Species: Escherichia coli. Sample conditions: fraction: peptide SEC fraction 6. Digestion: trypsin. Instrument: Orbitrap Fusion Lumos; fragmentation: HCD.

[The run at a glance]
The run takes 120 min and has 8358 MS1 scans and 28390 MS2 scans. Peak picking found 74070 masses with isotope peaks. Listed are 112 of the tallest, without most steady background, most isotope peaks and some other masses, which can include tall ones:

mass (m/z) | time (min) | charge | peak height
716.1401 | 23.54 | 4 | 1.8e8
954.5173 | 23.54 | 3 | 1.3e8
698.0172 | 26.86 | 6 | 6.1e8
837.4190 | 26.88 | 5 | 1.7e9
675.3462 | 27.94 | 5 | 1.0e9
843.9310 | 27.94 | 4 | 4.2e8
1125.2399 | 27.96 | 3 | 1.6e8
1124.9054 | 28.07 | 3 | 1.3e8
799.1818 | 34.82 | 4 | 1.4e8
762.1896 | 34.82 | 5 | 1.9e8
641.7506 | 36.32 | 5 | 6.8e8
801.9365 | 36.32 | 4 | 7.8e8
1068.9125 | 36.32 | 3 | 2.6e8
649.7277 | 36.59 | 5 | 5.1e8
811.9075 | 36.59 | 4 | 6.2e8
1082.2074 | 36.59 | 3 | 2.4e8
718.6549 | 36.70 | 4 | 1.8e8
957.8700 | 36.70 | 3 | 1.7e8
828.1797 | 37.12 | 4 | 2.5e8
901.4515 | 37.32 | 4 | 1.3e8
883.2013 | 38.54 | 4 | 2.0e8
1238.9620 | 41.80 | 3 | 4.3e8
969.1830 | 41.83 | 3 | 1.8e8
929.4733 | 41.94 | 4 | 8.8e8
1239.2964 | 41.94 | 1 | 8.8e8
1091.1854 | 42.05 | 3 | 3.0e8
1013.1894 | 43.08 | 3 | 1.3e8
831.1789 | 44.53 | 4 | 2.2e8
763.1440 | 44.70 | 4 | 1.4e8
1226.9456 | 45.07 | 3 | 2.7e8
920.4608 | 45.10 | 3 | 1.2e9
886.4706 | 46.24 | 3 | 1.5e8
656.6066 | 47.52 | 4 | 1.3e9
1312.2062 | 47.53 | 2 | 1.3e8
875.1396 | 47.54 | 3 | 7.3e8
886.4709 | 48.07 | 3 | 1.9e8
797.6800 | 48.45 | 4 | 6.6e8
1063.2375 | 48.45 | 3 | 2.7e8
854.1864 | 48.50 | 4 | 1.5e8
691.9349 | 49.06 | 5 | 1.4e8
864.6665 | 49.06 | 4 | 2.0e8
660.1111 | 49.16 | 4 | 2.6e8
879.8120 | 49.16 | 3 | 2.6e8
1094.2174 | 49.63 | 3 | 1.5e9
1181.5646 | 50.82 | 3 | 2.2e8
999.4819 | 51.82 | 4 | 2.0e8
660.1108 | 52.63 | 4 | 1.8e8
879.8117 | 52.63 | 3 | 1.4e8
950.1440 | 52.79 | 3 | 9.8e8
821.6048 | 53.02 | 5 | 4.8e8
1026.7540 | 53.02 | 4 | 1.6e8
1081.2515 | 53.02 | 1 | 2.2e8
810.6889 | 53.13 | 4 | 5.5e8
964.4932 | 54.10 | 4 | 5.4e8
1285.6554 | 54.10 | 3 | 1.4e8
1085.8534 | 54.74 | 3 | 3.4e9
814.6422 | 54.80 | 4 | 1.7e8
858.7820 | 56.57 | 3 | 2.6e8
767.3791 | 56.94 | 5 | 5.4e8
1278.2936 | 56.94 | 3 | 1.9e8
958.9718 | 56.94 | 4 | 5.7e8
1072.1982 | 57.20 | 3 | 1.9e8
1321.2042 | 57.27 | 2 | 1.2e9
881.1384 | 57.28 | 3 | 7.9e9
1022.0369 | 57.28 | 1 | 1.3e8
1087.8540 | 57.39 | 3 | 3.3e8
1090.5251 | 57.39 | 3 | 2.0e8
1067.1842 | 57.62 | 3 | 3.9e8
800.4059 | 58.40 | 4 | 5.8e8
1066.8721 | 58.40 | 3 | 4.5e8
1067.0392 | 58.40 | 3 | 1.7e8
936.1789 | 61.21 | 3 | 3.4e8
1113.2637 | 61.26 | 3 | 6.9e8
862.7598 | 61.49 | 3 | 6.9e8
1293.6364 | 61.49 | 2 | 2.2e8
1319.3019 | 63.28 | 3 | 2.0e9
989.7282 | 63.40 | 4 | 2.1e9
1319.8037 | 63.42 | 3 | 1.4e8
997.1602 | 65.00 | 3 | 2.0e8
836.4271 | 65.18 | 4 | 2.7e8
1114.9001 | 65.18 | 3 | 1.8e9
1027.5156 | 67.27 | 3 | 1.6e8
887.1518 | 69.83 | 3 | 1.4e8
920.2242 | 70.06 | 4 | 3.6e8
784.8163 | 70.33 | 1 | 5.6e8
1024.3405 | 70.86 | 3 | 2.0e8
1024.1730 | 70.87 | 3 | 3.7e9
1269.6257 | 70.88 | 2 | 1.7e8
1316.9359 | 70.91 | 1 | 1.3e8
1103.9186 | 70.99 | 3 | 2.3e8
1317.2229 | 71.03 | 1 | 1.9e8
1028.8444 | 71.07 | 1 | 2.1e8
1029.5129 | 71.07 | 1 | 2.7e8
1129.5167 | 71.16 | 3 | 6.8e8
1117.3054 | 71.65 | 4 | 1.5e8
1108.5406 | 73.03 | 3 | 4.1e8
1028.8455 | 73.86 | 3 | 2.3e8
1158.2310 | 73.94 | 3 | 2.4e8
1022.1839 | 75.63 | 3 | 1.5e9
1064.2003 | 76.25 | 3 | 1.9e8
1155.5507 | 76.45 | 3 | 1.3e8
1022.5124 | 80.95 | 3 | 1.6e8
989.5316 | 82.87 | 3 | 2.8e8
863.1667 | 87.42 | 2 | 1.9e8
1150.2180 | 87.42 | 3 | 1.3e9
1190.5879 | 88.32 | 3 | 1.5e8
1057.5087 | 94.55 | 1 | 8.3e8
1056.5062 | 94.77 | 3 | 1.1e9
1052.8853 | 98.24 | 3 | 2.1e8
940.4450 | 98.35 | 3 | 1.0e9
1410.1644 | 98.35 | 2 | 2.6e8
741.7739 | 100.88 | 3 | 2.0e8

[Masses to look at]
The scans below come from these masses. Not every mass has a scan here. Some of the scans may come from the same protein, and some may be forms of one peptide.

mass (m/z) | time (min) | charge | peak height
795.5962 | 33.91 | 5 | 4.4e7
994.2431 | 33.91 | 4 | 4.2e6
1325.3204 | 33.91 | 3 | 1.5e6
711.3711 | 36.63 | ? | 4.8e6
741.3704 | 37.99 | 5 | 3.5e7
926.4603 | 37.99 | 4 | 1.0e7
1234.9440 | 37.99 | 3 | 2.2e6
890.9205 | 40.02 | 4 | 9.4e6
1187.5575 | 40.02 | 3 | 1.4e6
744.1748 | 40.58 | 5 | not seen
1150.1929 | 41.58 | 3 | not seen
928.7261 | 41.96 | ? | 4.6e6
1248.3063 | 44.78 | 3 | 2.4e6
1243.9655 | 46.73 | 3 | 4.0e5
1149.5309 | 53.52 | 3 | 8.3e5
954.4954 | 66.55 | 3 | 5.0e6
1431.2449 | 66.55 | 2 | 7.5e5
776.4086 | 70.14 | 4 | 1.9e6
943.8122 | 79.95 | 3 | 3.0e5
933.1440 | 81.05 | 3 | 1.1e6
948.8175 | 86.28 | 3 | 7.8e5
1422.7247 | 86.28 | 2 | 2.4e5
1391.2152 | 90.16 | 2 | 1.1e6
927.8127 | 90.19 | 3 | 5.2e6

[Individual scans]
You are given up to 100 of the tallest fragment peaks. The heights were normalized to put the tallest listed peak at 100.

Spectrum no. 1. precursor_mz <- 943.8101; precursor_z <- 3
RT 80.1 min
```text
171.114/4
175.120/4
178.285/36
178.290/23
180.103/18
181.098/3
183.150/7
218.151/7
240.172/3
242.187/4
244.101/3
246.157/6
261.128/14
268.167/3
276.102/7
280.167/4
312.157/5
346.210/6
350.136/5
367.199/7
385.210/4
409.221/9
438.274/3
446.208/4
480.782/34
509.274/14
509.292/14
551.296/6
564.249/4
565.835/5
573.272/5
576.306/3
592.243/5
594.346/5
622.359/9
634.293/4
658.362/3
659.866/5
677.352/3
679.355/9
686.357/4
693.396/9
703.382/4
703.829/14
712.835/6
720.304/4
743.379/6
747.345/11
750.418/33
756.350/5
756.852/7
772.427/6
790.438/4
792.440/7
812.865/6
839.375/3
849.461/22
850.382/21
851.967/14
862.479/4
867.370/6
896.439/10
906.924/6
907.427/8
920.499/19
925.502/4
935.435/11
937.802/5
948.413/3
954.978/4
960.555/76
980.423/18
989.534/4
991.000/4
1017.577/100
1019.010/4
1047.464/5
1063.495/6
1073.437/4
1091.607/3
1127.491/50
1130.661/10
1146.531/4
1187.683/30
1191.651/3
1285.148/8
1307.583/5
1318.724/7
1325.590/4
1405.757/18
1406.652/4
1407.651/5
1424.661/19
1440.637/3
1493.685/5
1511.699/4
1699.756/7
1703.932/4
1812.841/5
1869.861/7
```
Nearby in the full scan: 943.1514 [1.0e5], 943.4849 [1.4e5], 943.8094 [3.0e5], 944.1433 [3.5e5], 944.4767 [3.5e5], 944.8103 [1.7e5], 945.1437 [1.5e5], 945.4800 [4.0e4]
Identified fragments:
y2 +AK	218.151
y3 +Q	346.210
y4 +Y	509.274
y5 +I	622.359
y6 +A	693.396
y7 +G	750.418
y9 +PI	960.555
y9++	480.782
y10 +G	1017.577
y10++	509.292
y11 +L	1130.661
y11++	565.835
y12 +G	1187.683
y12++	594.346
y13 +M	1318.724
y13++	659.866
y14 +S	1405.757
y14++	703.382
y17++ +PTV	851.967
y18++ +F	925.502
y19++ +Q	989.534
y23++	1285.148
b2 +LM(+15.99)	261.128
b5 +PEF	634.293
b7 +W(+31.99)Q	980.423
b8 +F	1127.491
b10 +PT	1325.590
b11 +V	1424.661
b12 +S	1511.699
b14 +MG	1699.756
b15 +L	1812.841
b16 +G	1869.861
y7-NH3++	367.199
b8-CH4SO	1063.495
b10-H2O	1307.583
b11-H2O	1406.652
b12-H2O	1493.685
p-H2O+++	937.802
internal GL	171.114
internal LGP	268.167
internal SMG	276.102
internal PTVS	385.210
internal PTVSMG	573.272
internal PEFW(+31.99)	592.243
internal PEFW(+31.99)Q	720.304
internal PEFW(+31.99)QF	867.370
b11-H2O isotope	1407.651
Shortlist:
- LM(+15.99)PEFW(+31.99)QFPTVSMGLGPIGAIYQAK (good, 90%)
Protein: Pyruvate dehydrogenase E1 component (aceE, P0AFG9)

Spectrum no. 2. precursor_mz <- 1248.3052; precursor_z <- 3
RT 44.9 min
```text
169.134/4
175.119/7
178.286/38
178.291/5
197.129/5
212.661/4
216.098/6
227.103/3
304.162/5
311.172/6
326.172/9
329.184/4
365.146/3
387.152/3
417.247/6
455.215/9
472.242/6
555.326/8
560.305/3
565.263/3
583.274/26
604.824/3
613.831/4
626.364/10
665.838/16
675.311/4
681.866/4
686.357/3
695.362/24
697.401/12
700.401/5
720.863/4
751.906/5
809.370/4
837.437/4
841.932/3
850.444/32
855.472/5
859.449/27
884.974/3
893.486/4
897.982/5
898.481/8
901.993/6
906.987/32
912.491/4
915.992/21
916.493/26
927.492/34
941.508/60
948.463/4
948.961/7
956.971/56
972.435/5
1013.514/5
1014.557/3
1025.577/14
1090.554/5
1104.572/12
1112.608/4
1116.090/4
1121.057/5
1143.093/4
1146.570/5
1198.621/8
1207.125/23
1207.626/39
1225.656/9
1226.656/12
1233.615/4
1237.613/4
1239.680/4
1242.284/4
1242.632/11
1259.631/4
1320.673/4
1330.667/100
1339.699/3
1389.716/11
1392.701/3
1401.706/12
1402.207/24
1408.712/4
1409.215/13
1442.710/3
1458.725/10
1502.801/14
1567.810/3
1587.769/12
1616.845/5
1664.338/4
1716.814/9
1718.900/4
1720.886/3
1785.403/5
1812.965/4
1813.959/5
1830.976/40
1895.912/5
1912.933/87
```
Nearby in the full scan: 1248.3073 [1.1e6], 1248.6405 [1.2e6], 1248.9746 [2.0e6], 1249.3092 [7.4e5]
Identified fragments:
y1 +R	175.119
y2 +E	304.162
y3 +L	417.247
y4 +E(+14.02)	560.305
y8	941.508
y9 +Y	1104.572
y10 +E	1233.615
y11 +P	1330.667
y11++	665.838
y12 +Q	1458.725
y13 +E	1587.769
y14 +E	1716.814
y16 +PV	1912.933
y16++	956.971
y17++ +I	1013.514
y19++ +NT	1121.057
b6	555.326
b7 +A	626.364
b8 +A	697.401
b10 +GT	855.472
b11 +G	912.491
b12 +I	1025.577
b13 +S	1112.608
b14 +N	1226.656
b14++	613.831
b15 +Y	1389.716
b15++	695.362
b16 +I	1502.801
b16++	751.906
b17 +N	1616.845
b18++ +T	859.449
b19 +I	1830.976
b19++	915.992
b23++	1143.093
b24++ +Q	1207.125
b27++ +PEY	1401.706
y12-H2O++	720.863
y16-NH3	1895.912
y16-NH3++	948.463
b14-H2O++	604.824
b15-H2O++	686.357
b18-H2O++	850.444
b19-H2O	1812.965
b19-NH3	1813.959
b19-H2O++	906.987
b24-NH3++	1198.621
b27-H2O++	1392.701
p-NH3+++	1242.632
internal PV-CO	169.134
internal PV	197.129
internal NT	216.098
internal PE	227.103
internal INT-H2O	311.172
internal PVE	326.172
internal INT	329.184
internal SNY	365.146
internal EEQ	387.152
internal PVEE	455.215
internal PVEEQ	583.274
b19++ isotope	916.493
y16-NH3++ isotope	948.961
b24++ isotope	1207.626
b27++ isotope	1402.207
Shortlist:
- KGGVNVAAGTGISNYINTIPVEEQPEYPGNLE(+14.02)LER (good, 90%)
Protein: Pyruvate dehydrogenase E1 component (aceE, P0AFG9)

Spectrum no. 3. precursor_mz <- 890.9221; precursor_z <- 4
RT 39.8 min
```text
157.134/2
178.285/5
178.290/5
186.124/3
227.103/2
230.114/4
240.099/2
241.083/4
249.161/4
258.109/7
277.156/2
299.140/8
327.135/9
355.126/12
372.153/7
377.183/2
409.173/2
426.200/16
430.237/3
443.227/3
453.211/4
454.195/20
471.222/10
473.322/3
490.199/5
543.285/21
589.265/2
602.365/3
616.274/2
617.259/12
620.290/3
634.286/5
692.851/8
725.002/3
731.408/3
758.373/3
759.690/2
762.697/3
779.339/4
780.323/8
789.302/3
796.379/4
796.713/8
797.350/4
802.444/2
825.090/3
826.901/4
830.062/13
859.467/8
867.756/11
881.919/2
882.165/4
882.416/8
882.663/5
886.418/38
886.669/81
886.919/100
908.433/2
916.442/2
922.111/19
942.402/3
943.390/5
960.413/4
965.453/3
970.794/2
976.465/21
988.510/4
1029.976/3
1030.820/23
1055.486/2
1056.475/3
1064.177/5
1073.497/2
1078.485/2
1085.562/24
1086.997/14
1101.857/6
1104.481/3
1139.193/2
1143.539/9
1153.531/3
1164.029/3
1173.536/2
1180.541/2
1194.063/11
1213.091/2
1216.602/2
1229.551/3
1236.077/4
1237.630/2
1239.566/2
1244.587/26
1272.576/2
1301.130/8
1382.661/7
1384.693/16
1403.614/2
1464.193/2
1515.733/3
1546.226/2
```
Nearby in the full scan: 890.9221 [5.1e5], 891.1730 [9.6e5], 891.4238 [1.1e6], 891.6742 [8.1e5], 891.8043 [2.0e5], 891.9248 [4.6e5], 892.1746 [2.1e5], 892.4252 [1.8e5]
Identified fragments:
y4	473.322
y5 +E	602.365
y6 +E	731.408
y7 +A	802.444
y8 +G	859.467
y8++	430.237
y9 +E	988.510
y10 +P	1085.562
y10++	543.285
y11 +M	1216.602
y13 +PA	1384.693
y13++	692.851
y14 +M	1515.733
y14++	758.373
y15++ +H	826.901
y16++ +Y	908.433
y17++ +N	965.453
y18++ +E	1029.976
y19++ +N	1086.997
y19+++	725.002
y20++ +L	1143.539
y20+++	762.697
y21++ +T	1194.063
y21+++	796.379
y22++ +T	1244.587
y22+++	830.062
y23++ +I	1301.130
y23+++	867.756
y24++ +Y	1382.661
y24+++	922.111
y25++ +Y	1464.193
y25+++	976.465
y26+++ +Y	1030.820
y28+++ +NV	1101.857
b2 +QE	258.109
b3 +N	372.153
b4 +V	471.222
b5 +Y	634.286
b6 +Y	797.350
b7 +Y	960.413
b8 +I	1073.497
y19-NH3++	1078.485
y22-NH3++	1236.077
b2-H2O	240.099
b2-NH3	241.083
b3-NH3	355.126
b4-H2O	453.211
b4-NH3	454.195
b5-H2O	616.274
b5-NH3	617.259
b6-H2O	779.339
b6-NH3	780.323
b7-H2O	942.402
b7-NH3	943.390
b8-H2O	1055.486
b8-NH3	1056.475
b19-H2O++	1164.029
b20-H2O++	1229.551
a2	230.114
a4	443.227
p-H2O++++	886.418
p-NH3++++	886.669
internal PE	227.103
internal YI-CO	249.161
internal YI	277.156
internal YY-CO	299.140
internal YY	327.135
internal NVY	377.183
internal YYY	490.199
internal VYYY	589.265
y21+++ isotope	796.713
p-NH3++++ isotope	886.919
Shortlist:
- QENVYYYITTLNENYHMPAMPEGAEEGIRK (firm, 99%)
Protein: Pyruvate dehydrogenase E1 component (aceE, P0AFG9)

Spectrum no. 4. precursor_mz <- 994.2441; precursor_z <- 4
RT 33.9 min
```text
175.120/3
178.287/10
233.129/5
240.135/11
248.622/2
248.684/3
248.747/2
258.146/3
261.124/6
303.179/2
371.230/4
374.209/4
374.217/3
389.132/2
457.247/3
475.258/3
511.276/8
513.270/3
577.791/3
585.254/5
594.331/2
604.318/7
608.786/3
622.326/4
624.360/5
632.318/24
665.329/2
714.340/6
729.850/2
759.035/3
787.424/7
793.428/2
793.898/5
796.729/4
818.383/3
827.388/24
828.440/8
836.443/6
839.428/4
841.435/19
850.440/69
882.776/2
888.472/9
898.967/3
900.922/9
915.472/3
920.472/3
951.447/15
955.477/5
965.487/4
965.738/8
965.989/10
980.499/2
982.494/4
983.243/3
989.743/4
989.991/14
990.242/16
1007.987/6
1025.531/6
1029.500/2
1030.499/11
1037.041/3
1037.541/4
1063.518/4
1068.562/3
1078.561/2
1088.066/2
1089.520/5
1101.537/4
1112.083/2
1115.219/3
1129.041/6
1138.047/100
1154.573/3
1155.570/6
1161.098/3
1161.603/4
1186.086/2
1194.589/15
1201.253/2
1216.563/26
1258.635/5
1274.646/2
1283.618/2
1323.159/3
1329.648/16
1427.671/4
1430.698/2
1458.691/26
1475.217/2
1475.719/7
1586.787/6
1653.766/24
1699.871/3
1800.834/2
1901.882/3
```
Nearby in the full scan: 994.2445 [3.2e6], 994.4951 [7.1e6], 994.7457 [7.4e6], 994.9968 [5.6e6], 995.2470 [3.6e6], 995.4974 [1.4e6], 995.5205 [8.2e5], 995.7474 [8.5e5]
Identified fragments:
y1 +R	175.120
y2 +Q	303.179
y3 +A	374.217
y4 +H	511.276
y5 +L	624.360
y6 +Y	787.424
y7 +T	888.472
y8 +H	1025.531
y8++	513.270
y9 +E	1154.573
y9++	577.791
y10 +E	1283.618
y12 +GS	1427.671
y12++	714.340
y14 +PE	1653.766
y14++	827.388
y15 +F	1800.834
y15++	900.922
y16 +T	1901.882
y16++	951.447
y17++ +I	1007.987
y18++ +Y	1089.520
y19++ +P	1138.047
y19+++	759.035
y20++ +L	1194.589
y20+++	796.729
y21++ +K	1258.635
y21+++	839.428
y22++ +E	1323.159
y33++++	965.487
b5	632.318
b7 +PV	828.440
b8 +S	915.472
b9 +D	1030.499
b10 +A	1101.537
b11 +D	1216.563
b11++	608.786
b12 +I	1329.648
b12++	665.329
b13 +E	1458.691
b13++	729.850
b14 +K	1586.787
b14++	793.898
b15 +L	1699.871
b15++	850.440
b16++ +P	898.967
b17++ +Y	980.499
b18++ +I	1037.041
b20++ +TF	1161.098
b26++	1475.217
b27+++ +H	1029.500
y14-H2O++	818.383
y19-H2O++	1129.041
y20-NH3++	1186.086
b15-H2O++	841.435
b19-H2O++	1078.561
a5	604.318
a13	1430.698
p-H2O++++	989.743
p-NH3++++	989.991
internal PY-CO	233.129
internal EK-H2O	240.135
internal EK	258.146
internal PY	261.124
internal IEK	371.230
internal LPY	374.209
internal SDAD	389.132
internal PYIT	475.258
internal PVSDAD	585.254
internal PYITF	622.326
y33++++ isotope	965.738
y33++++ 2nd isotope	965.989
p-NH3++++ isotope	990.242
b18++ isotope	1037.541
b20++ isotope	1161.603
Shortlist:
- DRFNVPVSDADIEKLPYITFPEGSEEHTYLHAQR (firm, 99%)
Protein: Pyruvate dehydrogenase E1 component (aceE, P0AFG9)

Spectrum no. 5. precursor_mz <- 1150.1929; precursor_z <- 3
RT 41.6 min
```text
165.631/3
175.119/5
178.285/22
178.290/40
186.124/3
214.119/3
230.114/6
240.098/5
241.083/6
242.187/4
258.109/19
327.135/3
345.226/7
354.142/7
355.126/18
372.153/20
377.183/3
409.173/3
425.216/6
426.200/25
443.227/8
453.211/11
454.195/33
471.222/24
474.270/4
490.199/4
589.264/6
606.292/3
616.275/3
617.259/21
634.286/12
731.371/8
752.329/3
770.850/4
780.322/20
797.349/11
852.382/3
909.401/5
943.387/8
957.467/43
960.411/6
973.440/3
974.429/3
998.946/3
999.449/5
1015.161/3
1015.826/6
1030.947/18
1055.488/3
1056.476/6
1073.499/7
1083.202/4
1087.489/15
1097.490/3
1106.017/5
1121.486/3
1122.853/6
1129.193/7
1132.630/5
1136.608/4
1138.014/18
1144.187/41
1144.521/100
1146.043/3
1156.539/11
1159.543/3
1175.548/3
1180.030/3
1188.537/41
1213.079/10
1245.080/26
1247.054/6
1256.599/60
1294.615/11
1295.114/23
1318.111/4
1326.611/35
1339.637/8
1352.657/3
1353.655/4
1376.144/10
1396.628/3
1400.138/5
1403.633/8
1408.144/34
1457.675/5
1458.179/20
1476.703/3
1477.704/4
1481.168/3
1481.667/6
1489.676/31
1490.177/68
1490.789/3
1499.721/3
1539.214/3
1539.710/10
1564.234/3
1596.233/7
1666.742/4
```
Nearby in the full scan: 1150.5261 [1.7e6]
Against scan 3, this peptide measures about 112.10 Da lighter. Recurring here: that scan's b2, b3, b4, b5, b6, b7 and b8. Moved by the same mass, divided by the ion's charge: scan 3's y14 to 1403.633 (y13 here), y15++ to 770.850 (y14++ here), y16++ to 852.382 (y15++ here), y17++ to 909.401 (y16++ here), y19++ to 1030.947 (y18++ here).
Identified fragments:
y1 +R	175.119
y3 +GI	345.226
y4 +E	474.270
y7 +GAE	731.371
y9 +PE	957.467
y11 +AM	1159.543
y12 +P	1256.599
y13 +M(+15.99)	1403.633
y14++ +H	770.850
y15++ +Y	852.382
y16++ +N	909.401
y18++ +NE	1030.947
y19++ +L	1087.489
y20++ +T	1138.014
y21++ +T	1188.537
y22++ +I	1245.080
y23++ +Y	1326.611
y24++ +Y	1408.144
y25++ +Y	1489.676
y26++ +V	1539.214
y27++ +N	1596.233
b2 +QE	258.109
b3 +N	372.153
b4 +V	471.222
b5 +Y	634.286
b6 +Y	797.349
b7 +Y	960.411
b8 +I	1073.499
y13-CH4SO	1339.637
y14-CH4SO	1476.703
y18-CH4SO++	998.946
y20-CH4SO++	1106.017
y21-NH3++	1180.030
y22-CH4SO++	1213.079
y23-CH4SO++	1294.615
y24-CH4SO++	1376.144
y25-CH4SO++	1457.675
y25-NH3++	1481.168
y27-CH4SO++	1564.234
b2-H2O	240.098
b2-NH3	241.083
b3-H2O	354.142
b3-NH3	355.126
b4-H2O	453.211
b4-NH3	454.195
b5-H2O	616.275
b5-NH3	617.259
b6-NH3	780.322
b7-NH3	943.387
b8-H2O	1055.488
b8-NH3	1056.476
b9-H2O	1156.539
a2	230.114
a4	443.227
a5	606.292
p-H2O+++	1144.187
p-NH3+++	1144.521
internal NV-CO	186.124
internal NV	214.119
internal YY	327.135
internal NVY	377.183
internal YYY	490.199
internal VYYY	589.264
y18-CH4SO++ isotope	999.449
y23-CH4SO++ isotope	1295.114
y14-CH4SO isotope	1477.704
y25-NH3++ isotope	1481.667
y25++ isotope	1490.177
y26++ isotope	1539.710
Shortlist:
- QENVYYYITTLNENYHM(+15.99)PAMPEGAEEGIR (firm, 99%)
Protein: Pyruvate dehydrogenase E1 component (aceE, P0AFG9)

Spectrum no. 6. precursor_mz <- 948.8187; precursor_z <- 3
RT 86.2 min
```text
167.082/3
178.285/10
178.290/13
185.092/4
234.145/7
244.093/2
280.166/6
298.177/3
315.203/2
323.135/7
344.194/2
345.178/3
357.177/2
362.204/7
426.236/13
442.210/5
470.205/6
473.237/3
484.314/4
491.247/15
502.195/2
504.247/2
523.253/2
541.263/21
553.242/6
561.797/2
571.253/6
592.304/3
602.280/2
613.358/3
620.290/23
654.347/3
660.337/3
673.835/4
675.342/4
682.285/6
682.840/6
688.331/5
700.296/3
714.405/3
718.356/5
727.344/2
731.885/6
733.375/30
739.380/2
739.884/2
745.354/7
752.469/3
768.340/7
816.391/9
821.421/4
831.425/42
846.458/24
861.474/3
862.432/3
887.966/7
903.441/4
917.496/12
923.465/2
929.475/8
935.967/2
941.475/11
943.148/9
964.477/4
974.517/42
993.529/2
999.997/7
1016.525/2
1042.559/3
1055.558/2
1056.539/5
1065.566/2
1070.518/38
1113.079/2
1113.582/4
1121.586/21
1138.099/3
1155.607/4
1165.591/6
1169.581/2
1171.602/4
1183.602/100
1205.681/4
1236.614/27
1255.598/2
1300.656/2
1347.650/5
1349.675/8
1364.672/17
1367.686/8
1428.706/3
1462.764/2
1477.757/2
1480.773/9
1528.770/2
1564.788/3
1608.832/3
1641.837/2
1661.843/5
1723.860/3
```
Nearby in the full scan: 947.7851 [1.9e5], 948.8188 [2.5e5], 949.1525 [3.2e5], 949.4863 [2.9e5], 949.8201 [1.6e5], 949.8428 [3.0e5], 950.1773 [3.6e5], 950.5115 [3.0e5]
Identified fragments:
y2 +SK	234.145
y3 +Q	362.204
y4 +E	491.247
y5 +E	620.290
y6 +L	733.375
y7 +L	846.458
y8 +A	917.496
y9 +G	974.517
y10 +F	1121.586
y11 +D	1236.614
y12 +Q	1364.672
y12++	682.840
y13 +L	1477.757
y13++	739.380
y14 +S	1564.788
y15 +P	1661.843
y15++	831.425
y16++ +L	887.966
b3 +(-17.03)-QPN	323.135
b4 +F	470.205
b5 +T	571.253
b6 +E	700.296
b8 +KL	941.475
b9 +E	1070.518
b10 +L	1183.602
b10++	592.304
b12 +PS	1367.686
b13 +L	1480.773
b14 +Q	1608.832
b15 +D	1723.860
b15++	862.432
b16++ +F	935.967
b17++ +G	964.477
b18++ +A	999.997
b19++ +L	1056.539
b20++ +L	1113.079
b24++	1349.675
y3-H2O	344.194
y3-NH3	345.178
y4-H2O	473.237
y5-H2O	602.280
y12-NH3	1347.650
y12-H2O++	673.835
b5-H2O	553.242
b6-H2O	682.285
b8-H2O	923.465
b10-H2O	1165.591
b12-H2O++	675.342
b13-H2O	1462.764
b13-H2O++	731.885
a4	442.210
a10	1155.607
p-NH3+++	943.148
internal PS-H2O	167.082
internal PS	185.092
internal QD	244.093
internal LPS-H2O	280.166
internal LPS	298.177
internal LQD	357.177
internal PSLQ	426.236
internal KLEL	484.314
internal LQDF	504.247
internal PSLQD	541.263
internal PSLQDF	688.331
y13++ isotope	739.884
b20++ isotope	1113.582
Shortlist:
- (-17.03)-QPNFTEKLELPSLQDFGALLEEQSK (firm, 99%)
Protein: Pyruvate dehydrogenase E1 component (aceE, P0AFG9)

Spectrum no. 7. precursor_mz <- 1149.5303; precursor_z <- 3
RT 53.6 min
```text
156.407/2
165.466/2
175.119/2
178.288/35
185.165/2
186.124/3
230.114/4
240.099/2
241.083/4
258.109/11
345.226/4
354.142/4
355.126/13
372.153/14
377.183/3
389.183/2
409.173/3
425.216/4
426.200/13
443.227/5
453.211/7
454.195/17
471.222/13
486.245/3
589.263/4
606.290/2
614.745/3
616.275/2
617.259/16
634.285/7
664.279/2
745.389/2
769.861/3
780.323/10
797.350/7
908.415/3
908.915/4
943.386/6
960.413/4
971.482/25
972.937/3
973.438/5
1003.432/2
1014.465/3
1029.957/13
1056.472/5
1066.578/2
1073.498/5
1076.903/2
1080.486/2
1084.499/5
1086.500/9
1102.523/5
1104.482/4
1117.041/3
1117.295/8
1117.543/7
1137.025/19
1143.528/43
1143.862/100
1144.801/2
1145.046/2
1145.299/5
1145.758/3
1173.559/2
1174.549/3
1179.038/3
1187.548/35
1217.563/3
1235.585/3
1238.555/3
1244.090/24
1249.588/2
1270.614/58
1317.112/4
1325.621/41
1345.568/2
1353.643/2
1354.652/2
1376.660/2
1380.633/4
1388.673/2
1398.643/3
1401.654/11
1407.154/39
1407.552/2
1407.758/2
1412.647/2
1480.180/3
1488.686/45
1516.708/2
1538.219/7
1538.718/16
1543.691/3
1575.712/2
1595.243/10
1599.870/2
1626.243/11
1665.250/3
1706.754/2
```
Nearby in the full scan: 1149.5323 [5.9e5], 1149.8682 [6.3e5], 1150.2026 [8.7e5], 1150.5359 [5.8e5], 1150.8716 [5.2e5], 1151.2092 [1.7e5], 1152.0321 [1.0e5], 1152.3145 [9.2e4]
Identified fragments:
y1 +R	175.119
y3 +GI	345.226
y7	745.389
y9 +PE	971.482
y9++	486.245
y10 +M	1102.523
y11 +A	1173.559
y12 +P	1270.614
y13 +M	1401.654
y14 +H	1538.718
y14++	769.861
y16++ +NY	908.415
y17++ +E	972.937
y18++ +N	1029.957
y19++ +L	1086.500
y20++ +T	1137.025
y21++ +T	1187.548
y22++ +I	1244.090
y23++ +Y	1325.621
y24++ +Y	1407.154
y25++ +Y	1488.686
y26++ +V	1538.219
y27++ +N	1595.243
b2 +QE	258.109
b3 +N	372.153
b4 +V	471.222
b5 +Y	634.285
b6 +Y	797.350
b7 +Y	960.413
b8 +I	1073.498
b9 +T	1174.549
b11 +TL	1388.673
b20++	1238.555
y21-NH3++	1179.038
y22-NH3++	1235.585
y23-NH3++	1317.112
y24-NH3++	1398.643
y25-NH3++	1480.180
b2-H2O	240.099
b2-NH3	241.083
b3-H2O	354.142
b3-NH3	355.126
b4-H2O	453.211
b4-NH3	454.195
b5-H2O	616.275
b5-NH3	617.259
b6-NH3	780.323
b7-NH3	943.386
b8-NH3	1056.472
b16-H2O++	1014.465
b17-NH3++	1080.486
a2	230.114
a4	443.227
a5	606.290
p-H2O+++	1143.528
p-NH3+++	1143.862
internal NVY	377.183
internal VYYY	589.263
y16++ isotope	908.915
y17++ isotope	973.438
Shortlist:
- QENVYYYITTLNENYHMPAMPEGAE(+14.02)EGIR (tentative, 40%)
- QENVYYYITTLNENYHMPAMPEGAEE(+14.02)GIR (tentative, 40%)
- something else (speculative, 20%)
The site of the modification is ambiguous.
Protein: Pyruvate dehydrogenase E1 component (aceE, P0AFG9)

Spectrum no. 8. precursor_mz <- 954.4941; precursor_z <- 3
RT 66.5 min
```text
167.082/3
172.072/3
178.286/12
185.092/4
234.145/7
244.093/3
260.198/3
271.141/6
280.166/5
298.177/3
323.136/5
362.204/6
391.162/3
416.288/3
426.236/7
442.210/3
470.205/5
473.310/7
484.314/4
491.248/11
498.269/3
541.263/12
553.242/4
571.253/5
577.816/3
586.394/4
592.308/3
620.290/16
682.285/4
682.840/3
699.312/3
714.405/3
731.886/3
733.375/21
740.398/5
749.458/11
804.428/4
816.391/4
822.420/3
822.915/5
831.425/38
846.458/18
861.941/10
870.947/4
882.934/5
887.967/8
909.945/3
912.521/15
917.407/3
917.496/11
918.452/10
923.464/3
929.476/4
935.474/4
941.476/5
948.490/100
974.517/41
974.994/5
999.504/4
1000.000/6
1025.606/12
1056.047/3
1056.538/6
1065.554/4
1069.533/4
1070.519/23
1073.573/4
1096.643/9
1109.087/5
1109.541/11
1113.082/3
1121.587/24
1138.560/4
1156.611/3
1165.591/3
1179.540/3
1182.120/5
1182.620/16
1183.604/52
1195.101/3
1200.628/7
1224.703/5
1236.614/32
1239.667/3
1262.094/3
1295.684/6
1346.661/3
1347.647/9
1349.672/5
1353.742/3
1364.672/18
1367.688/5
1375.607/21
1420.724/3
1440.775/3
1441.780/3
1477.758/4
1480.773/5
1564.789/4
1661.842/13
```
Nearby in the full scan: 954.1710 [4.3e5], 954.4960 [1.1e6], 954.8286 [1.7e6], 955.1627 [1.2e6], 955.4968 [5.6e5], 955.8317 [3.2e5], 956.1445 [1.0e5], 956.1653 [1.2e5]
Against scan 6, this peptide measures about 17.03 Da heavier. Shared peaks include that scan's y11, y12, y12++, y13, y14, y15, y15++ and y16++. Shifted by that mass, divided by the ion's charge: scan 6's b10 to 1200.628, b15++ to 870.947.
Identified fragments:
y2 +SK	234.145
y3 +Q	362.204
y4 +E	491.248
y5 +E	620.290
y6 +L	733.375
y7 +L	846.458
y8 +A	917.496
y9 +G	974.517
y10 +F	1121.587
y11 +D	1236.614
y12 +Q	1364.672
y12++	682.840
y13 +L	1477.758
y14 +S	1564.789
y15 +P	1661.842
y15++	831.425
y16++ +L	887.967
b10	1200.628
b15++	870.947
y12-H2O	1346.661
y12-NH3	1347.647
y15-H2O++	822.420
y15-NH3++	822.915
b3-NH3	323.136
b4-NH3	470.205
b5-NH3	571.253
b6-H2O	699.312
b8-NH3	941.476
b9-H2O	1069.533
b9-NH3	1070.519
b10-H2O	1182.620
b10-NH3	1183.604
b10-NH3++	592.308
b12-NH3	1367.688
b13-NH3	1480.773
b13-H2O++	740.398
b14-H2O++	804.428
b15-H2O++	861.941
b16-H2O++	935.474
b18-H2O++	999.504
b18-NH3++	1000.000
b19-H2O++	1056.047
b19-NH3++	1056.538
b20-NH3++	1113.082
b24-NH3++	1349.672
p-H2O+++	948.490
internal PS-H2O	167.082
internal PS	185.092
internal QD	244.093
internal LPS-H2O	280.166
internal LPS	298.177
internal QDF	391.162
internal PSLQ	426.236
internal KLEL	484.314
internal PSLQD	541.263
Shortlist:
- QPNFTEKLELPSLQDFGALLEEQSK (firm, 99%)
Protein: Pyruvate dehydrogenase E1 component (aceE, P0AFG9)

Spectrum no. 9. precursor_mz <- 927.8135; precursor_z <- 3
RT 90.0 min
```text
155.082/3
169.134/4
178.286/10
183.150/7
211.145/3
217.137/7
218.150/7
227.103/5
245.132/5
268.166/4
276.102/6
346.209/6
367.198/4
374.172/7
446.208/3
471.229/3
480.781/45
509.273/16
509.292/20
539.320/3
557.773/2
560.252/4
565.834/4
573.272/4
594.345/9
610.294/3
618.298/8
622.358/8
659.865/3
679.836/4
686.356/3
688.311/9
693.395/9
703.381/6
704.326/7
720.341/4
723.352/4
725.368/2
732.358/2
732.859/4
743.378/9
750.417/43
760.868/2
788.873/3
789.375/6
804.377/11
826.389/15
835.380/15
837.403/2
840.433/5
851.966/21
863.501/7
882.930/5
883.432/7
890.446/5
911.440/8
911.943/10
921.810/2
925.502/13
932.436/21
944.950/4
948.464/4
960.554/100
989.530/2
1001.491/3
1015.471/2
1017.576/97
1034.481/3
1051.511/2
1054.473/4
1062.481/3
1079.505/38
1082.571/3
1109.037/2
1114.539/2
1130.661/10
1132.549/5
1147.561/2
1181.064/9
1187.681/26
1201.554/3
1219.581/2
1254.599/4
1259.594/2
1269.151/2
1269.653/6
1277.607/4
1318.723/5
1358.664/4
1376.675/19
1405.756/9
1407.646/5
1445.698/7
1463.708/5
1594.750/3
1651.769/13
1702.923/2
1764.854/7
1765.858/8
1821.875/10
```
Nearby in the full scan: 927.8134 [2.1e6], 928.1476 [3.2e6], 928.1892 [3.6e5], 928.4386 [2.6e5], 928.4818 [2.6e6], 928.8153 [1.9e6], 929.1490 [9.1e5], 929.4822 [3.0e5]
Against scan 1, this peptide measures about 47.99 Da lighter. The peaks in common include scan 1's y12++, y13, y13++, y14, y14++, y17++, y18++ and y19++. Shifted by that mass: scan 1's b7 to 932.436, b8 to 1079.505, b10 to 1277.607, b11 to 1376.675, b12 to 1463.708.
Identified fragments:
y2 +AK	218.150
y3 +Q	346.209
y4 +Y	509.273
y5 +I	622.358
y6 +A	693.395
y7 +G	750.417
y8 +I	863.501
y9 +P	960.554
y9++	480.781
y10 +G	1017.576
y10++	509.292
y11 +L	1130.661
y11++	565.834
y12 +G	1187.681
y12++	594.345
y13 +M	1318.723
y13++	659.865
y14 +S	1405.756
y14++	703.381
y17 +PTV	1702.923
y17++	851.966
y18++ +F	925.502
y19++ +Q	989.530
y20++ +W	1082.571
y23++ +PEF	1269.151
b2 +LM	245.132
b4 +PE	471.229
b5 +F	618.298
b6 +W	804.377
b7 +Q	932.436
b8 +F	1079.505
b10 +PT	1277.607
b11 +V	1376.675
b12 +S	1463.708
b13 +M	1594.750
b14 +G	1651.769
b15 +L	1764.854
b16 +G	1821.875
y7-NH3++	367.198
b8-NH3	1062.481
b10-H2O	1259.594
b11-H2O	1358.664
b12-H2O	1445.698
a2	217.137
a8	1051.511
p-H2O+++	921.810
internal GP	155.082
internal PI-CO	183.150
internal PI	211.145
internal PE	227.103
internal LGP	268.166
internal SMG	276.102
internal PEF	374.172
internal PEFW	560.252
internal PTVSMG	573.272
internal PEFWQ	688.311
internal PEFWQF	835.380
y23++ isotope	1269.653
b15 isotope	1765.858
Shortlist:
- LMPEFWQFPTVSMGLGPIGAIYQAK (firm, 99%)
Protein: Pyruvate dehydrogenase E1 component (aceE, P0AFG9)

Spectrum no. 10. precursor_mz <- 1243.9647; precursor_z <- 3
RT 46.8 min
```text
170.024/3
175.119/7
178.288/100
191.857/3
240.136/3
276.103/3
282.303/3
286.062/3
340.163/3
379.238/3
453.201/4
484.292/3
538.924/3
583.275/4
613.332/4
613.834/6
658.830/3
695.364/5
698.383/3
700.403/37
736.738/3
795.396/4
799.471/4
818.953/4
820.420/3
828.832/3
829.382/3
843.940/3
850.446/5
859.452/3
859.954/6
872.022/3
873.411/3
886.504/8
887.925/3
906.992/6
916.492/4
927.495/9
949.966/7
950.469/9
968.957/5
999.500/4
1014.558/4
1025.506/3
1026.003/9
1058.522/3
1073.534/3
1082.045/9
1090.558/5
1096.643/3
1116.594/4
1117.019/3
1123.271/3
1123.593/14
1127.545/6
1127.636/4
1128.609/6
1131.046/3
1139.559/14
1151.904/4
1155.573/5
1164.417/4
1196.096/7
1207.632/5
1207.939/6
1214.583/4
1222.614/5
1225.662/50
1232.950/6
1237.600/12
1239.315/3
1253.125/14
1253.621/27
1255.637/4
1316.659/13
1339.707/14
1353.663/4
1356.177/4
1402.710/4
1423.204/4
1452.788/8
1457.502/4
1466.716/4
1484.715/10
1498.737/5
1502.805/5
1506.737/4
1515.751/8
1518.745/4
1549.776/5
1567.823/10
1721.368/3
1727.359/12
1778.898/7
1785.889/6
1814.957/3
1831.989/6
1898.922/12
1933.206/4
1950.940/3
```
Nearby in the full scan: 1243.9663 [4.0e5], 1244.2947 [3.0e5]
Compared with scan 2, this peptide measures about 13.02 Da lighter. The peaks in common include scan 2's b14++, b15++, b16 and y1.
Identified fragments:
y1 +R	175.119
y8	927.495
y9 +Y	1090.558
y11 +PE	1316.659
y11++	658.830
y16	1898.922
y16++	949.966
b14++	613.834
b15++ +Y	695.364
b16 +I	1502.805
b18++ +N(+0.98)T	859.954
b19 +I	1831.989
b19++	916.492
b21++ +PV	1014.558
b24++ +EEQ	1207.632
y9-NH3	1073.534
b19-NH3	1814.957
y16++ isotope	950.469
Shortlist:
- KGGVNVAAGTGISNYIN(+0.98)TIPVEEQPEYPGNLELER (fair, 80%)
- something else (speculative, 20%)
Protein: Pyruvate dehydrogenase E1 component (aceE, P0AFG9), if the peptide is right

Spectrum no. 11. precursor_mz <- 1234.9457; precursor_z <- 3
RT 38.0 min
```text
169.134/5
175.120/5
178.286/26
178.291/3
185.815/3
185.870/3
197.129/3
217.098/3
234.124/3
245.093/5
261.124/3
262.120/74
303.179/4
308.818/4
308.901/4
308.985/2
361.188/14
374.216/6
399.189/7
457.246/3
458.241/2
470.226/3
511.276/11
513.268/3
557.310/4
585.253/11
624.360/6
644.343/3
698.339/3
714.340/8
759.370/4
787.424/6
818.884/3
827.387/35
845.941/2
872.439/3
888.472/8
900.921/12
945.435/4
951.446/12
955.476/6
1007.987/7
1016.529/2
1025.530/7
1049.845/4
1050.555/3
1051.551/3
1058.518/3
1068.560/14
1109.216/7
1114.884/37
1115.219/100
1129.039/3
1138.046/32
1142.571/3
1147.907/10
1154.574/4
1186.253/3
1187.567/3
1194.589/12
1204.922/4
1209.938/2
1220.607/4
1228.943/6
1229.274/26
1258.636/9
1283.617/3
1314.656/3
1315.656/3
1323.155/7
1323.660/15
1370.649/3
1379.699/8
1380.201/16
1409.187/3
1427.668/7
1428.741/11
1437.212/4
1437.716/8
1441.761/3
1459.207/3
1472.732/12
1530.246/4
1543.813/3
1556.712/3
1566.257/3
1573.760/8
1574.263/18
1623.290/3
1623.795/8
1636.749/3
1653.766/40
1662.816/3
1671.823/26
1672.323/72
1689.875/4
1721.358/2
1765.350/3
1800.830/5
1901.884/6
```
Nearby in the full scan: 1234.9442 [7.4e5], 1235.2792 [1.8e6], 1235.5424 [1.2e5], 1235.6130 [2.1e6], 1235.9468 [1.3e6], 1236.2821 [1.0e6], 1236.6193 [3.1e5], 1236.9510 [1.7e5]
Compared with scan 4, this peptide measures about 271.13 Da lighter. Recurring here: that scan's y15++, y16, y16++, y17++, y19++, y20++, y21++ and y22++. Shifted by that mass: scan 4's b5 to 361.188 (b3 here), b7 to 557.310 (b5 here), b8 to 644.343 (b6 here), b9 to 759.370 (b7 here), b11 to 945.435 (b9 here).
Identified fragments:
y1 +R	175.120
y2 +Q	303.179
y3 +A	374.216
y4 +H	511.276
y5 +L	624.360
y6 +Y	787.424
y7 +T	888.472
y8 +H	1025.530
y8++	513.268
y9 +E	1154.574
y10 +E	1283.617
y11 +S	1370.649
y12 +G	1427.668
y12++	714.340
y13 +E	1556.712
y14 +P	1653.766
y14++	827.387
y15 +F	1800.830
y15++	900.921
y16 +T	1901.884
y16++	951.446
y17++ +I	1007.987
y19++ +PY	1138.046
y20++ +L	1194.589
y21++ +K	1258.636
y22++ +E	1323.155
y23++ +I	1379.699
y24++ +D	1437.212
y25++ +A	1472.732
y26++ +D	1530.246
y27++ +S	1573.760
y28++ +V	1623.290
y29++ +P	1671.823
y29+++	1114.884
y30++ +V	1721.358
y30+++	1147.907
b2 +FN	262.120
b3 +V	361.188
b4 +P	458.241
b5 +V	557.310
b6 +S	644.343
b7 +D	759.370
b9 +AD	945.435
b10 +I	1058.518
b11 +E	1187.567
b12 +K	1315.656
b13 +L	1428.741
y14-NH3	1636.749
y19-H2O++	1129.039
y29-H2O++	1662.816
b2-NH3	245.093
b18-H2O++	1016.529
a2	234.124
p-H2O+++	1228.943
p-NH3+++	1229.274
internal VP-CO	169.134
internal VP	197.129
internal PY	261.124
internal PVSD	399.189
internal PVSDA	470.226
internal PVSDAD	585.253
y29+++ isotope	1115.219
y22++ isotope	1323.660
y23++ isotope	1380.201
y24++ isotope	1437.716
y27++ isotope	1574.263
y28++ isotope	1623.795
y29++ isotope	1672.323
Shortlist:
- FNVPVSDADIEKLPYITFPEGSEEHTYLHAQR (firm, 99%)
Protein: Pyruvate dehydrogenase E1 component (aceE, P0AFG9)

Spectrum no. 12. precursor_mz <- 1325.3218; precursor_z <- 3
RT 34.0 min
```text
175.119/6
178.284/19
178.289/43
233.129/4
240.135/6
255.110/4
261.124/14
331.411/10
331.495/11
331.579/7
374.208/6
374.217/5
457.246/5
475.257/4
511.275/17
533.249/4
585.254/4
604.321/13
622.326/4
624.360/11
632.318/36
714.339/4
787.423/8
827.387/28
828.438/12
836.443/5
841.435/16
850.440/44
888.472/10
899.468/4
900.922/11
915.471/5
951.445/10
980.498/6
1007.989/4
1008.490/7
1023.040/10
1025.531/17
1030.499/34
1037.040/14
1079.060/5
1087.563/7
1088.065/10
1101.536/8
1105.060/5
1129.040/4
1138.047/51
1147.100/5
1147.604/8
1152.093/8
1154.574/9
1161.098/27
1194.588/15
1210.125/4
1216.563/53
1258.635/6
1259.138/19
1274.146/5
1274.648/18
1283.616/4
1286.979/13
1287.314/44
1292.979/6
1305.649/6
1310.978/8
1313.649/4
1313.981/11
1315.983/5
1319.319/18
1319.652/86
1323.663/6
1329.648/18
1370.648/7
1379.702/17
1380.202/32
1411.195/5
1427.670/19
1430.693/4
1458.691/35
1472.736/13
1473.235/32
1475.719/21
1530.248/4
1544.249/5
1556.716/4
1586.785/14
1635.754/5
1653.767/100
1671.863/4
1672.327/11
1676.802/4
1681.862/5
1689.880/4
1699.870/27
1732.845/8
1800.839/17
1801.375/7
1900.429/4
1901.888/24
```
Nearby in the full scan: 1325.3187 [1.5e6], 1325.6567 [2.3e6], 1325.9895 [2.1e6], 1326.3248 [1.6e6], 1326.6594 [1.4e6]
The same neutral mass as scan 4, in a different charge state and at about the same time. The peaks in common include that scan's y15, y15++, y16, y16++, y17++, y19++, y20++ and y21++.
Identified fragments:
y1 +R	175.119
y3 +AQ	374.217
y4 +H	511.275
y5 +L	624.360
y6 +Y	787.423
y7 +T	888.472
y8 +H	1025.531
y9 +E	1154.574
y10 +E	1283.616
y11 +S	1370.648
y12 +G	1427.670
y12++	714.339
y13 +E	1556.716
y14 +P	1653.767
y14++	827.387
y15 +F	1800.839
y15++	900.922
y16 +T	1901.888
y16++	951.445
y17++ +I	1007.989
y19++ +PY	1138.047
y20++ +L	1194.588
y21++ +K	1258.635
y23++ +IE	1379.702
y25++ +AD	1472.736
y26++ +D	1530.248
y33+++	1286.979
b4	533.249
b5 +V	632.318
b7 +PV	828.438
b8 +S	915.471
b9 +D	1030.499
b10 +A	1101.536
b11 +D	1216.563
b12 +I	1329.648
b13 +E	1458.691
b14 +K	1586.785
b15 +L	1699.870
b15++	850.440
b17++ +PY	980.498
b18++ +I	1037.040
b19++ +T	1087.563
b20++ +F	1161.098
b22++ +PE	1274.146
b33++	1900.429
y14-H2O	1635.754
y19-H2O++	1129.040
b2-NH3	255.110
b15-H2O	1681.862
b15-H2O++	841.435
b19-NH3++	1079.060
b20-H2O++	1152.093
a5	604.321
a13	1430.693
p-H2O+++	1319.319
p-NH3+++	1319.652
internal PY-CO	233.129
internal PY	261.124
internal LPY	374.208
internal PYIT	475.257
internal PVSDAD	585.254
internal PYITF	622.326
y17++ isotope	1008.490
b19++ isotope	1088.065
y33+++ isotope	1287.314
y23++ isotope	1380.202
y25++ isotope	1473.235
Shortlist:
- DRFNVPVSDADIEKLPYITFPEGSEEHTYLHAQR (firm, 99%)
Protein: Pyruvate dehydrogenase E1 component (aceE, P0AFG9)

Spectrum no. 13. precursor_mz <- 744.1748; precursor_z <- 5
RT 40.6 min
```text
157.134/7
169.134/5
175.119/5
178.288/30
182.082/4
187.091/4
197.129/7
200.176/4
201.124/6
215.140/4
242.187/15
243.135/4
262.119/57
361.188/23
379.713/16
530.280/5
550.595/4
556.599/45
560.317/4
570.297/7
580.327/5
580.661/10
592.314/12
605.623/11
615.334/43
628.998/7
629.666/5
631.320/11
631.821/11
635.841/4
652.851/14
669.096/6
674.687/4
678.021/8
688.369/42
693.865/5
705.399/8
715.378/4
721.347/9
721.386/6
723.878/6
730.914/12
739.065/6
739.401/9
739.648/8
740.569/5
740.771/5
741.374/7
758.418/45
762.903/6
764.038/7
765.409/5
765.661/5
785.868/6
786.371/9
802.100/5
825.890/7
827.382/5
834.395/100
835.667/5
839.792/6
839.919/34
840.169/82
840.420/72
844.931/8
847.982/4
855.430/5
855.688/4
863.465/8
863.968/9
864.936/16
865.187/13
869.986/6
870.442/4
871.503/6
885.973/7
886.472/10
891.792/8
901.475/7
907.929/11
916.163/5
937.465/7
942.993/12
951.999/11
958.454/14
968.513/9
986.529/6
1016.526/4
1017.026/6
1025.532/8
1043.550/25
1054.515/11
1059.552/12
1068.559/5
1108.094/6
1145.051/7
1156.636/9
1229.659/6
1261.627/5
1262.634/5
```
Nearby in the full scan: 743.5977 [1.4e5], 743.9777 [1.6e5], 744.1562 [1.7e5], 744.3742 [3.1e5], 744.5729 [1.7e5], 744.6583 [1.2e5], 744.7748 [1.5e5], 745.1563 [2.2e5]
Identified fragments:
y1 +R	175.119
y8	1025.532
y12++	721.347
y13++ +E	785.868
y14++ +P	834.395
y14+++	556.599
y15++ +F	907.929
y15+++	605.623
y16++ +T	958.454
y19++ +PYI	1145.051
b2 +FN	262.119
b3 +V	361.188
b15++	844.931
b16++ +I	901.475
b17++ +T	951.999
b17-H2O++	942.993
b18-H2O++	1016.526
b18-NH3++	1017.026
p-H2O^5	740.569
p-NH3^5	740.771
y13++ isotope	786.371
Shortlist:
- FNVPVSDADIEKLPYITFPEGSE(+14.02)EHTYLHAQR (speculative, 20%)
- FNVPVSDADIEKLPYITFPEGSEE(+14.02)HTYLHAQR (speculative, 20%)
- something else (tentative, 60%)
The site of the modification is ambiguous.
Protein: Pyruvate dehydrogenase E1 component (aceE, P0AFG9), if the peptide is right

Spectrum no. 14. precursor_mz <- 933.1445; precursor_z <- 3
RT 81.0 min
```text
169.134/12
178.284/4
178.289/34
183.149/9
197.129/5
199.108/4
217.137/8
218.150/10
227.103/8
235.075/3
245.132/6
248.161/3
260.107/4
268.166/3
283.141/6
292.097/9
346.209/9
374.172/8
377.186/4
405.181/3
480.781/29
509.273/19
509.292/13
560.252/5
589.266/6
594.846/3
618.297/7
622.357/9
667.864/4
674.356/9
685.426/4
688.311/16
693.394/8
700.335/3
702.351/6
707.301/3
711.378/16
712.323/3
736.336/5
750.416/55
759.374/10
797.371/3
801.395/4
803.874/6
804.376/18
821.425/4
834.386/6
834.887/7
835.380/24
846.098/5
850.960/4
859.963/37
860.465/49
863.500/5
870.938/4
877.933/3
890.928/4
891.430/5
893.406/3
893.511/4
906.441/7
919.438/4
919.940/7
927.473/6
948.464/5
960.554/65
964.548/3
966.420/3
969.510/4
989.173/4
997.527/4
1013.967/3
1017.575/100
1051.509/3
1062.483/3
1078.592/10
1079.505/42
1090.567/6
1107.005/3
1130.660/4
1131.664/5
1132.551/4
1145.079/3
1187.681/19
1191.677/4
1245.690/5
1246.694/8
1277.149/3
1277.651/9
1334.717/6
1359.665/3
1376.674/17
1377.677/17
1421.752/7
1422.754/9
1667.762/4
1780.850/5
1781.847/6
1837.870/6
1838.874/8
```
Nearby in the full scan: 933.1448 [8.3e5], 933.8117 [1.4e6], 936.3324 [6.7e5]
Relative to scan 9, this peptide measures about 15.99 Da heavier. The peaks in common include scan 9's y7, y8, y9, y9++, y10, y10++, y11 and y12. Moved by the same mass, divided by the ion's charge: that scan's b14 to 1667.762, b15 to 1780.850, b16 to 1837.870, y13 to 1334.717, y13++ to 667.864.
Identified fragments:
y2 +AK	218.150
y3 +Q	346.209
y4 +Y	509.273
y5 +I	622.357
y6 +A	693.394
y7 +G	750.416
y8 +I	863.500
y9 +P	960.554
y9++	480.781
y10 +G	1017.575
y10++	509.292
y11 +L	1130.660
y12 +G	1187.681
y13 +M(+15.99)	1334.717
y13++	667.864
y14 +S	1421.752
y14++	711.378
y17++ +PTV	859.963
y19++ +QF	997.527
y20++ +W	1090.567
y23++ +PEF	1277.149
b2 +LM	245.132
b5 +PEF	618.297
b6 +W	804.376
b8 +QF	1079.505
b11 +PTV	1376.674
b14 +SM(+15.99)G	1667.762
b15 +L	1780.850
b16 +G	1837.870
y17-H2O++	850.960
b8-NH3	1062.483
a2	217.137
a8	1051.509
p-NH3+++	927.473
internal PT	199.108
internal PE	227.103
internal SM(+15.99)	235.075
internal LGP	268.166
internal SM(+15.99)G	292.097
internal PEF	374.172
internal SM(+15.99)GL	405.181
internal PEFW	560.252
internal PTVSM(+15.99)G	589.266
internal PEFWQ	688.311
internal PEFWQF	835.380
y17++ isotope	860.465
y11 isotope	1131.664
y23++ isotope	1277.651
b11 isotope	1377.677
y14 isotope	1422.754
b15 isotope	1781.847
b16 isotope	1838.874
Shortlist:
- LMPEFWQFPTVSM(+15.99)GLGPIGAIYQAK (firm, 99%)
Protein: Pyruvate dehydrogenase E1 component (aceE, P0AFG9)

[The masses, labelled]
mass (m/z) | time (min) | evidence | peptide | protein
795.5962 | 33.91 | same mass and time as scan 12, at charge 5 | DRFNVPVSDADIEKLPYITFPEGSEEHTYLHAQR | aceE
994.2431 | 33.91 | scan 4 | DRFNVPVSDADIEKLPYITFPEGSEEHTYLHAQR | aceE
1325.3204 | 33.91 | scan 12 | DRFNVPVSDADIEKLPYITFPEGSEEHTYLHAQR | aceE
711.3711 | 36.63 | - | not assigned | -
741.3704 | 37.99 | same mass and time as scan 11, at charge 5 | FNVPVSDADIEKLPYITFPEGSEEHTYLHAQR | aceE
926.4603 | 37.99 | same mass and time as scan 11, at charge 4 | FNVPVSDADIEKLPYITFPEGSEEHTYLHAQR | aceE
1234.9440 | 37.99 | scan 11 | FNVPVSDADIEKLPYITFPEGSEEHTYLHAQR | aceE
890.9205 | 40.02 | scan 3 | QENVYYYITTLNENYHMPAMPEGAEEGIRK | aceE
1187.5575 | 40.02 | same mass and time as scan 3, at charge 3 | QENVYYYITTLNENYHMPAMPEGAEEGIRK | aceE
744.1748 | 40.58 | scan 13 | FNVPVSDADIEKLPYITFPEGSE(+14.02)EHTYLHAQR (only a guess) | aceE, if the peptide is right
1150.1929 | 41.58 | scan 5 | QENVYYYITTLNENYHM(+15.99)PAMPEGAEEGIR | aceE
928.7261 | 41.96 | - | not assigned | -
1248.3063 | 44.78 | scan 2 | KGGVNVAAGTGISNYINTIPVEEQPEYPGNLE(+14.02)LER | aceE
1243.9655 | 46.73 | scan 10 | KGGVNVAAGTGISNYIN(+0.98)TIPVEEQPEYPGNLELER (uncertain) | aceE, if the peptide is right
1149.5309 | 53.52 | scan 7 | QENVYYYITTLNENYHMPAMPEGAE(+14.02)EGIR (site uncertain) | aceE
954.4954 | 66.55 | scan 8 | QPNFTEKLELPSLQDFGALLEEQSK | aceE
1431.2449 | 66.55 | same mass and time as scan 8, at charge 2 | QPNFTEKLELPSLQDFGALLEEQSK | aceE
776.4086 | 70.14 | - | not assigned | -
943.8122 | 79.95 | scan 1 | LM(+15.99)PEFW(+31.99)QFPTVSMGLGPIGAIYQAK | aceE
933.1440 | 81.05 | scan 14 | LMPEFWQFPTVSM(+15.99)GLGPIGAIYQAK | aceE
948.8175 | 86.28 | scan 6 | (-17.03)-QPNFTEKLELPSLQDFGALLEEQSK | aceE
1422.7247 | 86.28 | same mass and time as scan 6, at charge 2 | (-17.03)-QPNFTEKLELPSLQDFGALLEEQSK | aceE
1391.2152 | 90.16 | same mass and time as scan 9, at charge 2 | LMPEFWQFPTVSMGLGPIGAIYQAK | aceE
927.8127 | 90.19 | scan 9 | LMPEFWQFPTVSMGLGPIGAIYQAK | aceE

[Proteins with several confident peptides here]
- Scans 1, 2, 3, 4, 5, 6, 7, 8, 9, 11, 12 and 14: 7 peptides of Pyruvate dehydrogenase E1 component (aceE, P0AFG9). These scans cover residues 46-80, 183-207, 423-456, 467-491 and 683-712 of its 887 residues. Scans 10 and 13 may belong here too.